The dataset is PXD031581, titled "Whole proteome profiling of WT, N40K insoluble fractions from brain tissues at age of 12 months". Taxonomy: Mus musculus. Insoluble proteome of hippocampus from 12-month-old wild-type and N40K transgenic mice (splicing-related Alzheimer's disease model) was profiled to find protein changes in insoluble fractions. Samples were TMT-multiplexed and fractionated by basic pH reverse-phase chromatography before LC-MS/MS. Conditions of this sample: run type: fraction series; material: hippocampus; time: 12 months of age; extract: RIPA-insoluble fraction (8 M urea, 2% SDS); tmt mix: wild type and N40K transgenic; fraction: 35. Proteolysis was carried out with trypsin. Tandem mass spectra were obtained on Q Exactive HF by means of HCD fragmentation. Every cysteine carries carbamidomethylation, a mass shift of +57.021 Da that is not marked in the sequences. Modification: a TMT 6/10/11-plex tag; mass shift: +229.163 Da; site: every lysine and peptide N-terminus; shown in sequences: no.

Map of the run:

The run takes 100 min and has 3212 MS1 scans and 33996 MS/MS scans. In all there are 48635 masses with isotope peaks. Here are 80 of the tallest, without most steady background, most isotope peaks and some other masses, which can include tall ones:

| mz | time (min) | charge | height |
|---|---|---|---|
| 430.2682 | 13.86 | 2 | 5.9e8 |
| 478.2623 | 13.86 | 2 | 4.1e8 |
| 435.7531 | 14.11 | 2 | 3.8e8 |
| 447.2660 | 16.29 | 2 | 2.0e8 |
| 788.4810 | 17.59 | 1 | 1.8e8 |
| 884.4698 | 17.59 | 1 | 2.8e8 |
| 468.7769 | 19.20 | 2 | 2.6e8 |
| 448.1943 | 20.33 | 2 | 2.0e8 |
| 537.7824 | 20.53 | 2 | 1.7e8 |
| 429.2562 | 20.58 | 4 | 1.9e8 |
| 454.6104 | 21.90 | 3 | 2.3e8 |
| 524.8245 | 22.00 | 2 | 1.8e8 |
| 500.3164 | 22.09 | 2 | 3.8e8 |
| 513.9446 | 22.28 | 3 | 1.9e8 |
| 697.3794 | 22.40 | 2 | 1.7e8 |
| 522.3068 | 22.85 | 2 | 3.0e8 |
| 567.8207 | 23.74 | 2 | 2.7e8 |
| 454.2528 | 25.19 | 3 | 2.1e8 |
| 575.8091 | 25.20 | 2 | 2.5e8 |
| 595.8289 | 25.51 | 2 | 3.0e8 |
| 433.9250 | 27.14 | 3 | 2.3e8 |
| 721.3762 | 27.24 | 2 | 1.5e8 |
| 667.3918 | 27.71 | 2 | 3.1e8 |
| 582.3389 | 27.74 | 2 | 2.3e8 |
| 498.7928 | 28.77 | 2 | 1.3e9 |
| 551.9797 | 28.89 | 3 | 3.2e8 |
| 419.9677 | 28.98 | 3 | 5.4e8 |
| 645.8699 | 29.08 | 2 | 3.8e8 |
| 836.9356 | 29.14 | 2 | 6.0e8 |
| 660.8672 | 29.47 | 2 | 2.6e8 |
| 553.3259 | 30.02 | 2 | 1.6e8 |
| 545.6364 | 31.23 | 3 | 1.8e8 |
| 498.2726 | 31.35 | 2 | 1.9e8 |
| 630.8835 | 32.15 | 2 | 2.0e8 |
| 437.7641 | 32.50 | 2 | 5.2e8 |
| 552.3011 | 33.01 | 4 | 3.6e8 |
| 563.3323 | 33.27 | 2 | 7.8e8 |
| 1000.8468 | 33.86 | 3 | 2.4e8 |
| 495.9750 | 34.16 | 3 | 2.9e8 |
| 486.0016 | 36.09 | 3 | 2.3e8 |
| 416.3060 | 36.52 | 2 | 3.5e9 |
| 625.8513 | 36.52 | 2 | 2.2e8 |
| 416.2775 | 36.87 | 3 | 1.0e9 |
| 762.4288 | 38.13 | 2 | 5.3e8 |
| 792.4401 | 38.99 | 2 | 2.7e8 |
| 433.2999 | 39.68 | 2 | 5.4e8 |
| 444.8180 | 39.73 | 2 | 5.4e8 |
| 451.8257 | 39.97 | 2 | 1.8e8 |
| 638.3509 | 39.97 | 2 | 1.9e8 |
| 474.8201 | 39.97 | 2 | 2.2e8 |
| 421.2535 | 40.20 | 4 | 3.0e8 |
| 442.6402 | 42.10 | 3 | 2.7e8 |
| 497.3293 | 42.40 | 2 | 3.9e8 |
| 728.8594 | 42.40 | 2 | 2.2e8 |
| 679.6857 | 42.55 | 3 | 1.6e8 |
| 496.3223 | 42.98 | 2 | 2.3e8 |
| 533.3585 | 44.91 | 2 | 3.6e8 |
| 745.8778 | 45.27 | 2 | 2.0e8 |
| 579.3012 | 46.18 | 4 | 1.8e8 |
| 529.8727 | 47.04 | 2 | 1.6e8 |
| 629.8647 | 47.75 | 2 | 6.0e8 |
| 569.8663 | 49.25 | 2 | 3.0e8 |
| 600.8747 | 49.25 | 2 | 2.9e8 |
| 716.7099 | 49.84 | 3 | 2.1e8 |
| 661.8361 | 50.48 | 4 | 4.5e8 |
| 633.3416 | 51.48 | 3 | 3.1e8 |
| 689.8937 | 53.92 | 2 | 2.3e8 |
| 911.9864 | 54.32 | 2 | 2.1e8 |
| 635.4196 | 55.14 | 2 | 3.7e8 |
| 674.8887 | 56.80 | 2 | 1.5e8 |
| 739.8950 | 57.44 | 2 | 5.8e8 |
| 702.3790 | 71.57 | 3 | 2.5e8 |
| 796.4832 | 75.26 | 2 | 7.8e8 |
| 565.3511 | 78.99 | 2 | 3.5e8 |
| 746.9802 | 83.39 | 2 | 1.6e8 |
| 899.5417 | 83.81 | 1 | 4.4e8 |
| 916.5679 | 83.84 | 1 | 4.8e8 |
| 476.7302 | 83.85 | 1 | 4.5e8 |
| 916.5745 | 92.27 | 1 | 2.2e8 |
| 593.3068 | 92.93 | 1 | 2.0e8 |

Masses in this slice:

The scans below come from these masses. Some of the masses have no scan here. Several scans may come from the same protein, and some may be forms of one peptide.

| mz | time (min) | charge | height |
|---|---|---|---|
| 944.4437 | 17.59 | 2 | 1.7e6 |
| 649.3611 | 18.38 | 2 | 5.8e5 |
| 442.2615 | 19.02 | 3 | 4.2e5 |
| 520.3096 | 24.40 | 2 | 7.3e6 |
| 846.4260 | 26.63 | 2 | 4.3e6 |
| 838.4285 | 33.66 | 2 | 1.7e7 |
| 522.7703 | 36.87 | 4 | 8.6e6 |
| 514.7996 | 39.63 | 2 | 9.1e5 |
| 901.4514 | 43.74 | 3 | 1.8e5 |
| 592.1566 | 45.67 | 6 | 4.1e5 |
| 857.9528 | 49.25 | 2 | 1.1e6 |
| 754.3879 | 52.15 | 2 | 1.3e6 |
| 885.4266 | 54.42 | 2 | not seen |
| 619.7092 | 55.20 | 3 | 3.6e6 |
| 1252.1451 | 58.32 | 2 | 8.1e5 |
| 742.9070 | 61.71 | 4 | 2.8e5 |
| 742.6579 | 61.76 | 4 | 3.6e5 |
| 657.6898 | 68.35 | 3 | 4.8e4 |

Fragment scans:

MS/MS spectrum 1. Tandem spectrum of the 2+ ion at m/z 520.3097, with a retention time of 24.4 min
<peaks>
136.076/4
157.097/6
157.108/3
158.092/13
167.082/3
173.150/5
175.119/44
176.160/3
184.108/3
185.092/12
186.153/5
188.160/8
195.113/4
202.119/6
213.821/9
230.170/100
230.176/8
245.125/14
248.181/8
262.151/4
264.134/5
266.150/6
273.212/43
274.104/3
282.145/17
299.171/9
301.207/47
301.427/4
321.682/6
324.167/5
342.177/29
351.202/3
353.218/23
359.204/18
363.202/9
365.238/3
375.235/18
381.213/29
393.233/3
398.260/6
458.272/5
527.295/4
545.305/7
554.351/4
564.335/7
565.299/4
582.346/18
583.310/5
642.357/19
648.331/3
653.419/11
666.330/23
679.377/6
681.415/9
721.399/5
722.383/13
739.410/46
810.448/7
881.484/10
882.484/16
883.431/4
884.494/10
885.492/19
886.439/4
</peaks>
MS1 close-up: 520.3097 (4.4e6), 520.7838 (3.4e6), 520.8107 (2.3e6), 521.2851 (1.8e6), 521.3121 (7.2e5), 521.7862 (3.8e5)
Call: APPSVPSR - very strong
Source protein: Dynamin-3 (Dnm3, Q8BZ98)
Fragment assignments:
ion	m/z
y1	175.119
y2	262.151
y3	359.204
y4	458.272
y5	545.305
y6	642.357
y6++	321.682
y7	739.410
b1	301.207
b2	398.260
b4	582.346
b5	681.415
y1-H2O	157.108
y1-NH3	158.092
y2-NH3	245.125
y3-NH3	342.177
y5-H2O	527.295
y7-H2O	721.399
y7-NH3	722.383
b4-H2O	564.335
a1	273.212
a4	554.351
a5	653.419
PS-CO internal	157.097
PS-H2O internal	167.082
PS internal	185.092
PP internal	195.113
PPS-H2O internal	264.134
PPS internal	282.145
PPSV internal	381.213
PPSVPS internal	565.299
cleaved tag	230.170

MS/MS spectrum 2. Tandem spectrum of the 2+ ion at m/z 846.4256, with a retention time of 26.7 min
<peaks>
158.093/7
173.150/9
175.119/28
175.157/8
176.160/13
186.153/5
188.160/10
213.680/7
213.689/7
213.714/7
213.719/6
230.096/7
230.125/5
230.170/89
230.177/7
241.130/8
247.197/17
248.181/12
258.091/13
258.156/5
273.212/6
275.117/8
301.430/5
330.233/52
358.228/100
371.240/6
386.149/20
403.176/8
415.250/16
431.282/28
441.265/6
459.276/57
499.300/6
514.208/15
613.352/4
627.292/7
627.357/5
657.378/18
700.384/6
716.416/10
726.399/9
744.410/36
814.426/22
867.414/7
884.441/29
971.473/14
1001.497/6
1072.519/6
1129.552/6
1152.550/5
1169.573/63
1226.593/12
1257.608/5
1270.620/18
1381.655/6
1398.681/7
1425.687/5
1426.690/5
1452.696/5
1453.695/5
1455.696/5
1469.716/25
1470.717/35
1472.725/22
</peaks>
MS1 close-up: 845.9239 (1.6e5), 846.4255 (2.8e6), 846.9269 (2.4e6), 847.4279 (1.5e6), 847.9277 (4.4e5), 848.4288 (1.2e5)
Call: QTPTSPCQQLM(+15.99)R - very strong
Source protein: Rho GTPase-activating protein 39 (Arhgap39, P59281)
Fragment assignments:
ion	m/z
y1	175.119
b1	358.228
b2	459.276
b4	657.378
b5	744.410
b7	1001.497
b8	1129.552
b9	1257.608
y1-NH3	158.093
y2-CH4SO	258.156
y3-CH4SO	371.240
y4-CH4SO	499.300
y5-CH4SO	627.357
y7-CH4SO	884.441
y8-CH4SO	971.473
y9-CH4SO	1072.519
y10-CH4SO	1169.573
y11-CH4SO	1270.620
b2-H2O	441.265
b5-H2O	726.399
a1	330.233
a2	431.282
a5	716.416
precursor-CH4SO++	814.426
PCQ internal	386.149
PCQQ internal	514.208
PCQQL internal	627.292
cleaved tag	230.170

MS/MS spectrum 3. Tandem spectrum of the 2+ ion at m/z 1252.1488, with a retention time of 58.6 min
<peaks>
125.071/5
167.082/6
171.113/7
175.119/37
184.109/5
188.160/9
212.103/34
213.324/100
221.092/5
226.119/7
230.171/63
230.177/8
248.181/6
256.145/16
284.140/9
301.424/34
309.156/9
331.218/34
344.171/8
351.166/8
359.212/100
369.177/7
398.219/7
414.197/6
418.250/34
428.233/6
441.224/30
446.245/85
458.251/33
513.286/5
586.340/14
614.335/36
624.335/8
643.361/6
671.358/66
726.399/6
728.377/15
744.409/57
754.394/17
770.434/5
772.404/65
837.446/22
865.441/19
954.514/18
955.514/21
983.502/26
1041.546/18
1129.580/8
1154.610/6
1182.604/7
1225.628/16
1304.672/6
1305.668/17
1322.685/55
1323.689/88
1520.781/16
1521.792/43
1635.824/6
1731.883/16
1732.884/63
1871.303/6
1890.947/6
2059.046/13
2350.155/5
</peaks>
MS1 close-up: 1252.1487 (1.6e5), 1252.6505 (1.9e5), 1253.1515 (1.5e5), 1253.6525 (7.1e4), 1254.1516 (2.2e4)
Call: ESPAGTPNPTPPSSPSVGGVPWR - very strong
Source protein: Serine/threonine-protein kinase BRSK2 (Brsk2, Q69Z98)
Fragment assignments:
ion	m/z
y1	175.119
y3	458.251
y7	770.434
y9	954.514
y10	1041.546
y12	1225.628
y13	1322.685
y15	1520.781
y17	1731.883
b1	359.212
b2	446.245
b4	614.335
b5	671.358
b6	772.404
b8	983.502
y2-NH3	344.171
y3-NH3	441.224
y13-H2O	1304.672
y13-NH3	1305.668
b2-H2O	428.233
b6-H2O	754.394
a1	331.218
a2	418.250
a4	586.340
a5	643.361
a6	744.409
PN-CO internal	184.109
PN internal	212.103
PAG internal	226.119
PW-CO internal	256.145
PW internal	284.140
PNP internal	309.156
PPSS internal	369.177
cleaved tag	230.171
y9 13C	955.514
y13 13C	1323.689

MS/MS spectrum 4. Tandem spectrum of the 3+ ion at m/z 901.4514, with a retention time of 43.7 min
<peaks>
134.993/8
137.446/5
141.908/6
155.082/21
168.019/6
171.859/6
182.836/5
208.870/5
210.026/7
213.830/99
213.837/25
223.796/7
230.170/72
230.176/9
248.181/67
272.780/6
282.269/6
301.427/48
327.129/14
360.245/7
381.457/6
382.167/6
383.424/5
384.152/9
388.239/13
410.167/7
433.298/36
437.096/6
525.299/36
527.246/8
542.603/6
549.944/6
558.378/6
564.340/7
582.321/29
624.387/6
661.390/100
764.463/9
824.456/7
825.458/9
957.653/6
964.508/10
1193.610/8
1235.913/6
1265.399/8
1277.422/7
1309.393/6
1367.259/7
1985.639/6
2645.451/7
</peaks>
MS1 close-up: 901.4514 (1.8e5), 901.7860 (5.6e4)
Call: SAHGPLGDSAAAGPGGDTEYPMGK with an M+1 precursor - strong
Source protein: Serine/threonine-protein kinase BRSK2 (Brsk2, Q69Z98)
Fragment assignments:
ion	m/z
y2	433.298
y3	564.340
y4	661.390
y5	824.456
b2	388.239
b3	525.299
b4	582.321
b8	964.508
b11	1193.610
a2	360.245
PGGD internal	327.129
cleaved tag	230.170
y5 13C	825.458

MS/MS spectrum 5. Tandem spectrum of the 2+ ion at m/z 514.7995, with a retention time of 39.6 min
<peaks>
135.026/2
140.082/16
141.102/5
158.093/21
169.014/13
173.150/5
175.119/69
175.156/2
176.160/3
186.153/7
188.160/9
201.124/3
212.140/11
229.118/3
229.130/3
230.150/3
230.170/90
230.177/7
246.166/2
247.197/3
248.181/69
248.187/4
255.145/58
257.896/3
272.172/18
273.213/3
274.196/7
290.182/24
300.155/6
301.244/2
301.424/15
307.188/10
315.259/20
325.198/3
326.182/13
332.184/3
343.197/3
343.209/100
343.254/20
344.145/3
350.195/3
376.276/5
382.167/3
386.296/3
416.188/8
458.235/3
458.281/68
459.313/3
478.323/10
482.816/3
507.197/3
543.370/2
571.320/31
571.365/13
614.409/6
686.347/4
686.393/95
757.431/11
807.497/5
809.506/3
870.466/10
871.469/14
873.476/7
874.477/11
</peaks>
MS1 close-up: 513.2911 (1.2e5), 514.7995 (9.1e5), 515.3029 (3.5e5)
Call: LDIDAPR - very strong
Source protein: SEC14-like protein 1 (Sec14l1, A8Y5H7)
Fragment assignments:
ion	m/z
y1	175.119
y2	272.172
y3	343.209
y4	458.235
y5	571.320
y6	686.347
b1	343.254
b2	458.281
b3	571.365
b4	686.393
b5	757.431
y1-NH3	158.093
y2-NH3	255.145
y3-H2O	325.198
y3-NH3	326.182
a1	315.259
a3	543.370
DI-CO internal	201.124
DI internal	229.118
IDA internal	300.155
DID internal	344.145
cleaved tag	230.170

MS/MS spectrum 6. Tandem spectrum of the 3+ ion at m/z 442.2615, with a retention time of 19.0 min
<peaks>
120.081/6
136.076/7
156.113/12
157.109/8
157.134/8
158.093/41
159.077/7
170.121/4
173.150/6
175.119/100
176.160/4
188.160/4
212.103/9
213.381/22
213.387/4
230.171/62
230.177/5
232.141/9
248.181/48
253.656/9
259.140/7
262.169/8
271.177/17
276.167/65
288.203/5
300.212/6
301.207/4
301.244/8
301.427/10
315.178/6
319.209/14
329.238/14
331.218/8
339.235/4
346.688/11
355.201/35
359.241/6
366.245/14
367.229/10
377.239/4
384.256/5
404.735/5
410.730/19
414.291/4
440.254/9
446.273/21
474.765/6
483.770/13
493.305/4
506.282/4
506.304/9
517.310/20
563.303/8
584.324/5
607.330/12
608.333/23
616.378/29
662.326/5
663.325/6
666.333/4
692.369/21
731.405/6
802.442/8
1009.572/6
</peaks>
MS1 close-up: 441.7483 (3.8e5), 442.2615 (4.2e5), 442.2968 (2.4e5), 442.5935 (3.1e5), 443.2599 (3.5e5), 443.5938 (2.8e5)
Call: HRADVASALR - very strong
Source protein: Autophagy-related protein 9A (Atg9a, Q68FE2)
Fragment assignments:
ion	m/z
y1	175.119
y2	288.203
y3	359.241
y4	446.273
y5	517.310
y6	616.378
y7	731.405
y8	802.442
b1	367.229
b2++	262.169
b4++	355.201
b5++	404.735
b6++	440.254
b7++	483.770
y1-H2O	157.109
y1-NH3	158.093
y2-NH3	271.177
b2-NH3	506.304
b2-NH3++	253.656
b4-NH3	692.369
b4-NH3++	346.688
b7-H2O++	474.765
a1	339.235
AS internal	159.077
cleaved tag	230.171

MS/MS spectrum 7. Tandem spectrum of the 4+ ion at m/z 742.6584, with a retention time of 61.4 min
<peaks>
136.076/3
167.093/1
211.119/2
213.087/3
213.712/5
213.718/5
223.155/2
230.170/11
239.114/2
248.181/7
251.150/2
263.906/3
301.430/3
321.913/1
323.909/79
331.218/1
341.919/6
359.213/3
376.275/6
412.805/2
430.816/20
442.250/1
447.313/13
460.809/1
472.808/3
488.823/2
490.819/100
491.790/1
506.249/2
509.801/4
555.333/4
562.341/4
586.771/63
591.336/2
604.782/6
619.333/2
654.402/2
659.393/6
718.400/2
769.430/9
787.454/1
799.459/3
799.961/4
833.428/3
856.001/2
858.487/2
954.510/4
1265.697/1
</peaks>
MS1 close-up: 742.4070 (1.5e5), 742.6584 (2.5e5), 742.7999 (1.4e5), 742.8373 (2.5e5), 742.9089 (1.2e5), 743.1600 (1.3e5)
Call: EM(+15.99)LVDGQTHLVLIREEAGAPDAK with an M+1 precursor - strong
Source protein: Arf-GAP with GTPase, ANK repeat and PH domain-containing protein 2 (Agap2, Q3UHD9)
Fragment assignments:
ion	m/z
y1	376.275
y2	447.313
y3	562.341
y4	659.393
y6	787.454
y7	858.487
y13++	799.459
y14++	856.001
b1	359.213
b2	506.249
b3	619.333
b4	718.400
b5	833.428
b2-CH4SO	442.250
b3-CH4SO	555.333
b4-CH4SO	654.402
b5-CH4SO	769.430
b7-CH4SO	954.510
a1	331.218
a3	591.336
cleaved tag	230.170
y13++ 13C	799.961

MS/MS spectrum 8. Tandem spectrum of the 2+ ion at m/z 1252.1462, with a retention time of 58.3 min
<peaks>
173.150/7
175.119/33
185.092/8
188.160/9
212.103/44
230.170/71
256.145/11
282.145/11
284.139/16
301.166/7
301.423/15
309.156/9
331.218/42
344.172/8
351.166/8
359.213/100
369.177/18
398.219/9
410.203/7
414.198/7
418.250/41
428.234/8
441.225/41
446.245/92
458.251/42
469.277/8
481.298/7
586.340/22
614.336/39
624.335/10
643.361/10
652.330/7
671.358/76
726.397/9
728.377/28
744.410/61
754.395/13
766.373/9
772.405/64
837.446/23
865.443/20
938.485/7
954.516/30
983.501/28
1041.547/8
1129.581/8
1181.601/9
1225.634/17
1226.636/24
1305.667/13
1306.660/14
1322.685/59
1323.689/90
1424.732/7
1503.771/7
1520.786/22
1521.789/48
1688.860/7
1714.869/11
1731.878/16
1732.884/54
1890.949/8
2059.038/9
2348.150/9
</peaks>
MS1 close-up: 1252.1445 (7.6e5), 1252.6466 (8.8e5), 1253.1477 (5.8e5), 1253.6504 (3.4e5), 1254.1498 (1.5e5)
Same precursor as scan 3 and at about the same time. The peaks in common include that scan's y1, y3, y9, y10, y12, y13, y15 and y17.
Call: ESPAGTPNPTPPSSPSVGGVPWR - very strong
Source protein: Serine/threonine-protein kinase BRSK2 (Brsk2, Q69Z98)
Fragment assignments:
ion	m/z
y1	175.119
y3	458.251
y9	954.516
y10	1041.547
y12	1225.634
y13	1322.685
y15	1520.786
y17	1731.878
b1	359.213
b2	446.245
b4	614.336
b5	671.358
b6	772.405
b8	983.501
b10	1181.601
y2-NH3	344.172
y3-NH3	441.225
y13-NH3	1305.667
y15-NH3	1503.771
y17-NH3	1714.869
b2-H2O	428.234
b6-H2O	754.395
a1	331.218
a2	418.250
a4	586.340
a5	643.361
a6	744.410
SP internal	185.092
PN internal	212.103
PW-CO internal	256.145
PPS internal	282.145
PW internal	284.139
PNP internal	309.156
PPSS internal	369.177
TPNP internal	410.203
cleaved tag	230.170
y12 13C	1226.636
y13-NH3 13C	1306.660
y13 13C	1323.689

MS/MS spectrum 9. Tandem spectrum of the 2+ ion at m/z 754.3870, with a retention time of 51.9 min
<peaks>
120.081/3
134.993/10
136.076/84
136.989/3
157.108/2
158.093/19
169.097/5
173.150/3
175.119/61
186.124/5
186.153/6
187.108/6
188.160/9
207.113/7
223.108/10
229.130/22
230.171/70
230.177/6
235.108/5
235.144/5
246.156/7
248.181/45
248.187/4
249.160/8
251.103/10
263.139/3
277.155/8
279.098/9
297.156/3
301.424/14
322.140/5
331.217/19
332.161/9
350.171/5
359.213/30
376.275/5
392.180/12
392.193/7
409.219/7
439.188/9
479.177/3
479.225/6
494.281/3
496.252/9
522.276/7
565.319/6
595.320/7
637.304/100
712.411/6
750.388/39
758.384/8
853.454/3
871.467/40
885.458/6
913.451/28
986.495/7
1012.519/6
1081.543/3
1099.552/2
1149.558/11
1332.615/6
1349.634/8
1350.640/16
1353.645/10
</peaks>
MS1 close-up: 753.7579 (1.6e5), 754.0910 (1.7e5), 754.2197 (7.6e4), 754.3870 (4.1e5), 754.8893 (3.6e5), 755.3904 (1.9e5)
Call: EYDIYVSYAR - very strong
Source protein: Interleukin-1 receptor accessory protein (Il1rap, Q61730)
Fragment assignments:
ion	m/z
y1	175.119
y2	246.156
y3	409.219
y4	496.252
y5	595.320
y6	758.384
y7	871.467
y8	986.495
y9	1149.558
b1	359.213
b2	522.276
b3	637.304
b4	750.388
b5	913.451
b6	1012.519
b7	1099.552
y1-H2O	157.108
y1-NH3	158.093
y2-NH3	229.130
y3-NH3	392.193
y4-NH3	479.225
y7-H2O	853.454
b7-H2O	1081.543
a1	331.217
a2	494.281
a5	885.458
VS-H2O internal	169.097
VS internal	187.108
YA-CO internal	207.113
SY-CO internal	223.108
YA internal	235.108
YV-CO internal	235.144
IY-CO internal	249.160
SY internal	251.103
YV internal	263.139
IY internal	277.155
YD internal	279.098
SYA internal	322.140
YVS-H2O internal	332.161
YVS internal	350.171
YDI internal	392.180
immonium Y	136.076
cleaved tag	230.171

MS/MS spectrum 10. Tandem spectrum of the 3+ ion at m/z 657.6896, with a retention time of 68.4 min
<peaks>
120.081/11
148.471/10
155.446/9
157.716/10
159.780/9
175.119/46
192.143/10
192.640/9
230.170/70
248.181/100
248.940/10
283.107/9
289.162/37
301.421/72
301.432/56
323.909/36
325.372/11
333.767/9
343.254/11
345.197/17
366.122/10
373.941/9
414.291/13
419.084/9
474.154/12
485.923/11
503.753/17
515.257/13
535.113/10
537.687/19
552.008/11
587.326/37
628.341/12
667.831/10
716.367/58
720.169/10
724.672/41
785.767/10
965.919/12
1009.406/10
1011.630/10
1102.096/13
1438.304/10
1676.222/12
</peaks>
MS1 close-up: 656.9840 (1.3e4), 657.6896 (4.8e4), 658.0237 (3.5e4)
Call: DLEEPINFRLPENR - very strong
Source protein: Interleukin-1 receptor accessory protein (Il1rap, Q61730)
Fragment assignments:
ion	m/z
y1	175.119
y2	289.162
y4	515.257
y5	628.341
b1	345.197
b3	587.326
b4	716.367
immonium F	120.081
cleaved tag	230.170

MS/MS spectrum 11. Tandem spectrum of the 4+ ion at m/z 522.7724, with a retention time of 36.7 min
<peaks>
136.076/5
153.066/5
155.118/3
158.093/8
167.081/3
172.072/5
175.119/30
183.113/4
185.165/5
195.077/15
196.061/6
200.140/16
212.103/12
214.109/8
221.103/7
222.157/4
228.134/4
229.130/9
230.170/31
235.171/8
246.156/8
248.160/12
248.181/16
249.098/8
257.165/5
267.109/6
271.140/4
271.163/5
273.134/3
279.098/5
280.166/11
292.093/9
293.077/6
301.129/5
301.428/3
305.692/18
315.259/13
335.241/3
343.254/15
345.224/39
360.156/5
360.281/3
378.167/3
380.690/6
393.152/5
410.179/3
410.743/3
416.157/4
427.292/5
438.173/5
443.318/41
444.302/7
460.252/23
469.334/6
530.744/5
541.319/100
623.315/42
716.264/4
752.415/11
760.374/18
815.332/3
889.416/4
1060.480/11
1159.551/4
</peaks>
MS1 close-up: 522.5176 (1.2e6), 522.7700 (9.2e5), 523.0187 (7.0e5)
Call: IM(+15.99)DPNIVGNEHYDVAR - moderate; else IMDP(+15.99)NIVGNEHYDVAR - very weak
Positional isomers that this scan does not fully resolve.
Source protein: ATP synthase F(1) complex catalytic subunit beta, mitochondrial (Atp5f1b, P56480)
Fragment assignments (top candidate):
ion	m/z
y1	175.119
y2	246.156
y3	345.224
y4	460.252
y5	623.315
y6	760.374
y6++	380.690
y7	889.416
y9	1060.480
y9++	530.744
y10	1159.551
b1	343.254
y1-NH3	158.093
y2-NH3	229.130
b3-CH4SO	541.319
b5-CH4SO	752.415
a1	315.259
VGN internal	271.140
YDV internal	378.167
HYD internal	416.157
GNEH internal	438.173
immonium Y	136.076
cleaved tag	230.170

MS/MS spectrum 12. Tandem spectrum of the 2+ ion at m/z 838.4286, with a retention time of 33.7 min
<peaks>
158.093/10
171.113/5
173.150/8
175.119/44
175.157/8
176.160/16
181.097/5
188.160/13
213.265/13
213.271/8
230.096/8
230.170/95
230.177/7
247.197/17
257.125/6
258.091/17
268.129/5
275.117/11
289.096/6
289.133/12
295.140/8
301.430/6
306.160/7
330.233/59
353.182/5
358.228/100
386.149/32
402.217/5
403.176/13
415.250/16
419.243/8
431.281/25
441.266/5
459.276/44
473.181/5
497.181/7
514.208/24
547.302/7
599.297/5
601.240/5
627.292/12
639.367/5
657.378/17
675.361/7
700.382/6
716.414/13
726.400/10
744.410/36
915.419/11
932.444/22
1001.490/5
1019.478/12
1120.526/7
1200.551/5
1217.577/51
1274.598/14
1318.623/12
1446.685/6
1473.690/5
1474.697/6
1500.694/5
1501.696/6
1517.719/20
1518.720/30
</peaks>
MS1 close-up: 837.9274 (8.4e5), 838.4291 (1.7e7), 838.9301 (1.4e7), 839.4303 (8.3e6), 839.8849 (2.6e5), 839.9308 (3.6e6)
Compared with scan 2, the neutral mass is about 15.99 Da lighter. The peaks in common include scan 2's b1, b2, b4, b5, b7 and y1.
Call: QTPTSPCQQLMR - very strong
Source protein: Rho GTPase-activating protein 39 (Arhgap39, P59281)
Fragment assignments:
ion	m/z
y1	175.119
y2	306.160
y3	419.243
y4	547.302
y5	675.361
y7	932.444
y8	1019.478
y9	1120.526
y10	1217.577
y11	1318.623
b1	358.228
b2	459.276
b4	657.378
b5	744.410
b7	1001.490
y1-NH3	158.093
y2-NH3	289.133
y3-NH3	402.217
y7-NH3	915.419
y10-NH3	1200.551
b2-H2O	441.266
b4-H2O	639.367
b5-H2O	726.400
a1	330.233
a2	431.281
a5	716.414
PC-CO internal	230.096
QQ internal	257.125
PC internal	258.091
CQ internal	289.096
PCQ internal	386.149
SPCQ internal	473.181
PCQQ internal	514.208
PCQQL internal	627.292
cleaved tag	230.170

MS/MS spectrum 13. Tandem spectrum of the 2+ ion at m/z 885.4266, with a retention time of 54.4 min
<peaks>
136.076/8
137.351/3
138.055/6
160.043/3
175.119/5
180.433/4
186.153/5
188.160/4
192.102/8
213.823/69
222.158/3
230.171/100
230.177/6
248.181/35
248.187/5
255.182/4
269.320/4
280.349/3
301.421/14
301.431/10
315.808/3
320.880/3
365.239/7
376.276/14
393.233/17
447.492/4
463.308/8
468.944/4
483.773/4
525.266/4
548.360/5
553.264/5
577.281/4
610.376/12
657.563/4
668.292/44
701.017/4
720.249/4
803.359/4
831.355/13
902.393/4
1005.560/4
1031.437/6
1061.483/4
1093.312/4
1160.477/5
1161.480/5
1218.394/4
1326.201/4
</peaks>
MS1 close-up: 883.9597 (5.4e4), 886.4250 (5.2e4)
Call: YCDYAEEFSK - very strong
Source protein: Phosphatidylinositol-3,5-bisphosphate 3-phosphatase MTMR6 (Mtmr6, Q8VE11)
Fragment assignments:
ion	m/z
y1	376.276
y2	463.308
y3	610.376
b1	393.233
b2	553.264
b3	668.292
b4	831.355
b5	902.393
b6	1031.437
b7	1160.477
a1	365.239
a2	525.266
a4	803.359
immonium Y	136.076
cleaved tag	230.171
b7 13C	1161.480

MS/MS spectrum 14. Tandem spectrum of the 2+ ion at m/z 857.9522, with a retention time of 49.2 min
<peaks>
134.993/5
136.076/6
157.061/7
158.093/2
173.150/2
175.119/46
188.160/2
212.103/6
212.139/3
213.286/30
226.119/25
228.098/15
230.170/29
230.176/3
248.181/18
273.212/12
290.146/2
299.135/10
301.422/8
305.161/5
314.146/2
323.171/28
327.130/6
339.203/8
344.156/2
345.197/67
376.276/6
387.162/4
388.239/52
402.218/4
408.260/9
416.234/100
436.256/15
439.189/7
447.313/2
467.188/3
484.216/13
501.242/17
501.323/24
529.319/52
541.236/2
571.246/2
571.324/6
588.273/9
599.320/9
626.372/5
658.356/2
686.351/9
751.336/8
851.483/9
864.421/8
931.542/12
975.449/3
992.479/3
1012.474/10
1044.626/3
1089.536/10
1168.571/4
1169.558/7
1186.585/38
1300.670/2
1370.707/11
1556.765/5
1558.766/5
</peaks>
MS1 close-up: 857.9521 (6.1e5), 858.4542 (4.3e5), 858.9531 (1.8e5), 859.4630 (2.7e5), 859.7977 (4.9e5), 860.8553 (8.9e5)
Call: DALPPQIYSPNDR - very strong
Source protein: Interleukin-1 receptor accessory protein (Il1rap, Q61730)
Fragment assignments:
ion	m/z
y1	175.119
y2	290.146
y4	501.242
y5	588.273
y6	751.336
y7	864.421
y8	992.479
y9	1089.536
y10	1186.585
y12	1370.707
b1	345.197
b2	416.234
b3	529.319
b4	626.372
b6	851.483
y1-NH3	158.093
y3-NH3	387.162
y4-NH3	484.216
y5-NH3	571.246
y8-NH3	975.449
y10-H2O	1168.571
y10-NH3	1169.558
a2	388.239
a3	501.323
PN internal	212.103
PQ internal	226.119
SPN internal	299.135
PPQ internal	323.171
PND internal	327.130
PQI internal	339.203
LPPQ internal	436.256
PPQIY internal	599.320
PPQIYS internal	686.351
immonium Y	136.076
cleaved tag	230.170

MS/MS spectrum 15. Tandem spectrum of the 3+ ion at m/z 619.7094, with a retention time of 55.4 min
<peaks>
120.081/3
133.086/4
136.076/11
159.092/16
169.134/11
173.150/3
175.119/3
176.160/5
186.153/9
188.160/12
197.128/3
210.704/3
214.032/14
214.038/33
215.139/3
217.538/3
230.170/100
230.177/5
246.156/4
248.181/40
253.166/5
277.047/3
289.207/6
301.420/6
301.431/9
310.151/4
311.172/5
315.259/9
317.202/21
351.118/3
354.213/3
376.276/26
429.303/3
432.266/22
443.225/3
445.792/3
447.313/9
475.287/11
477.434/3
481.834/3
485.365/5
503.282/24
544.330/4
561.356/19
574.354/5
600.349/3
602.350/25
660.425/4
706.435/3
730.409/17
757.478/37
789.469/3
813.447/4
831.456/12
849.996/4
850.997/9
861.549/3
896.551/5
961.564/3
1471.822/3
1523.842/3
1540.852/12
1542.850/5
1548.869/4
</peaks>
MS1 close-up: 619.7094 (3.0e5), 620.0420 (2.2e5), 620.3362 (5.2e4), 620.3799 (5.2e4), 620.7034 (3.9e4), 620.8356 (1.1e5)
Call: SWVQTLRPVNAK - very strong
Source protein: Tripeptidyl-peptidase 2 (Tpp2, Q64514)
Fragment assignments:
ion	m/z
y1	376.276
y2	447.313
y3	561.356
y4	660.425
y5	757.478
b1	317.202
b2	503.282
b3	602.350
b4	730.409
b5	831.456
y2-H2O	429.303
y3-NH3	544.330
y6-NH3	896.551
b5-H2O	813.447
a1	289.207
a2	475.287
a3	574.354
PVN internal	311.172
immonium W	159.092
cleaved tag	230.170

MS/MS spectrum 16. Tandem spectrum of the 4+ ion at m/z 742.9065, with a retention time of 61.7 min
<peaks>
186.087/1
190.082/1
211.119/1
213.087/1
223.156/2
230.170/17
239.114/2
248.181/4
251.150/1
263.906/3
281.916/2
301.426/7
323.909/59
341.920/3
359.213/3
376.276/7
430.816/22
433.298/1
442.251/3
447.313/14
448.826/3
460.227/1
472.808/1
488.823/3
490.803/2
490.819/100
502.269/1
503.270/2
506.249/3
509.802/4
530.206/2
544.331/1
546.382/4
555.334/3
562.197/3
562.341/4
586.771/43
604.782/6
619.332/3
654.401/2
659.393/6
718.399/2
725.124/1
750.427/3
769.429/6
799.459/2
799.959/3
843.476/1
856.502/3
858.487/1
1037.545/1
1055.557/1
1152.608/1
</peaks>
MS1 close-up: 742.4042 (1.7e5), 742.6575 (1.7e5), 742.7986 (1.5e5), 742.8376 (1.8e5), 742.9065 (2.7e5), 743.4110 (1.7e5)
Call: EM(+15.99)LVDGQ(+0.98)THLVLIREEAGAPDAK with an M+1 precursor - weak; else EM(+15.99)LVDGQTHLVLIREEAGAPDAK with an M+2 precursor - weak
Either deamidation, or the instrument picked a heavier isotope.
Source protein: Arf-GAP with GTPase, ANK repeat and PH domain-containing protein 2 (Agap2, Q3UHD9)
Fragment assignments (top candidate):
ion	m/z
y1	376.276
y2	447.313
y3	562.341
y4	659.393
y7	858.487
y13++	799.459
b1	359.213
b2	506.249
b3	619.332
b4	718.399
b16++	1055.557
y3-H2O	544.331
b2-CH4SO	442.251
b3-CH4SO	555.334
b4-CH4SO	654.401
b5-CH4SO	769.429
cleaved tag	230.170
y13++ 13C	799.959

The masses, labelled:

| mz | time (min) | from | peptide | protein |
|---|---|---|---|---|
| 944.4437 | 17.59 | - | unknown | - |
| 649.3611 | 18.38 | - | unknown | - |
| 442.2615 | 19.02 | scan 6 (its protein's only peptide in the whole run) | HRADVASALR | Atg9a (rests on one peptide) |
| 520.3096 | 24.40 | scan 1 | APPSVPSR | Dnm3 |
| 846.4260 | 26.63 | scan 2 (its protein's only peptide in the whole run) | QTPTSPCQQLM(+15.99)R | Arhgap39 (rests on one peptide) |
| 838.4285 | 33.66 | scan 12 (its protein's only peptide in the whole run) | QTPTSPCQQLMR | Arhgap39 (rests on one peptide) |
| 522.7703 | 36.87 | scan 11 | IM(+15.99)DPNIVGNEHYDVAR (site uncertain) | Atp5f1b |
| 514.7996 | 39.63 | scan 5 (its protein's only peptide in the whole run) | LDIDAPR | Sec14l1 (rests on one peptide) |
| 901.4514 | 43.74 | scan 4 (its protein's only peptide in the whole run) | SAHGPLGDSAAAGPGGDTEYPMGK with an M+1 precursor | Brsk2 (rests on one peptide) |
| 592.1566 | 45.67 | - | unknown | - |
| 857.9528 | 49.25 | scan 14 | DALPPQIYSPNDR | Il1rap |
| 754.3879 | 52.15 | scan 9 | EYDIYVSYAR | Il1rap |
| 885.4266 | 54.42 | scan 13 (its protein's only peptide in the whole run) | YCDYAEEFSK | Mtmr6 (rests on one peptide) |
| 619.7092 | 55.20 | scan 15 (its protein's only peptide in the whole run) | SWVQTLRPVNAK | Tpp2 (rests on one peptide) |
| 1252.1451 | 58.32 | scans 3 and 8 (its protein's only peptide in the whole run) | ESPAGTPNPTPPSSPSVGGVPWR | Brsk2 (rests on one peptide) |
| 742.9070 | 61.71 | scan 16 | EM(+15.99)LVDGQ(+0.98)THLVLIREEAGAPDAK with an M+1 precursor (uncertain) | Agap2 |
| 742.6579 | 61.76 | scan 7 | EM(+15.99)LVDGQTHLVLIREEAGAPDAK with an M+1 precursor | Agap2 |
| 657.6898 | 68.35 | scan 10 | DLEEPINFRLPENR | Il1rap |

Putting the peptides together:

- Scans 3, 4 and 8: 2 peptides of Serine/threonine-protein kinase BRSK2 (Brsk2, Q69Z98). These scans cover residues 455-477 and 697-720 of its 735 residues.
- Scans 9, 10 and 14: 3 peptides of Interleukin-1 receptor accessory protein (Il1rap, Q61730). These scans cover residues 78-91, 239-251 and 404-413 of its 570 residues.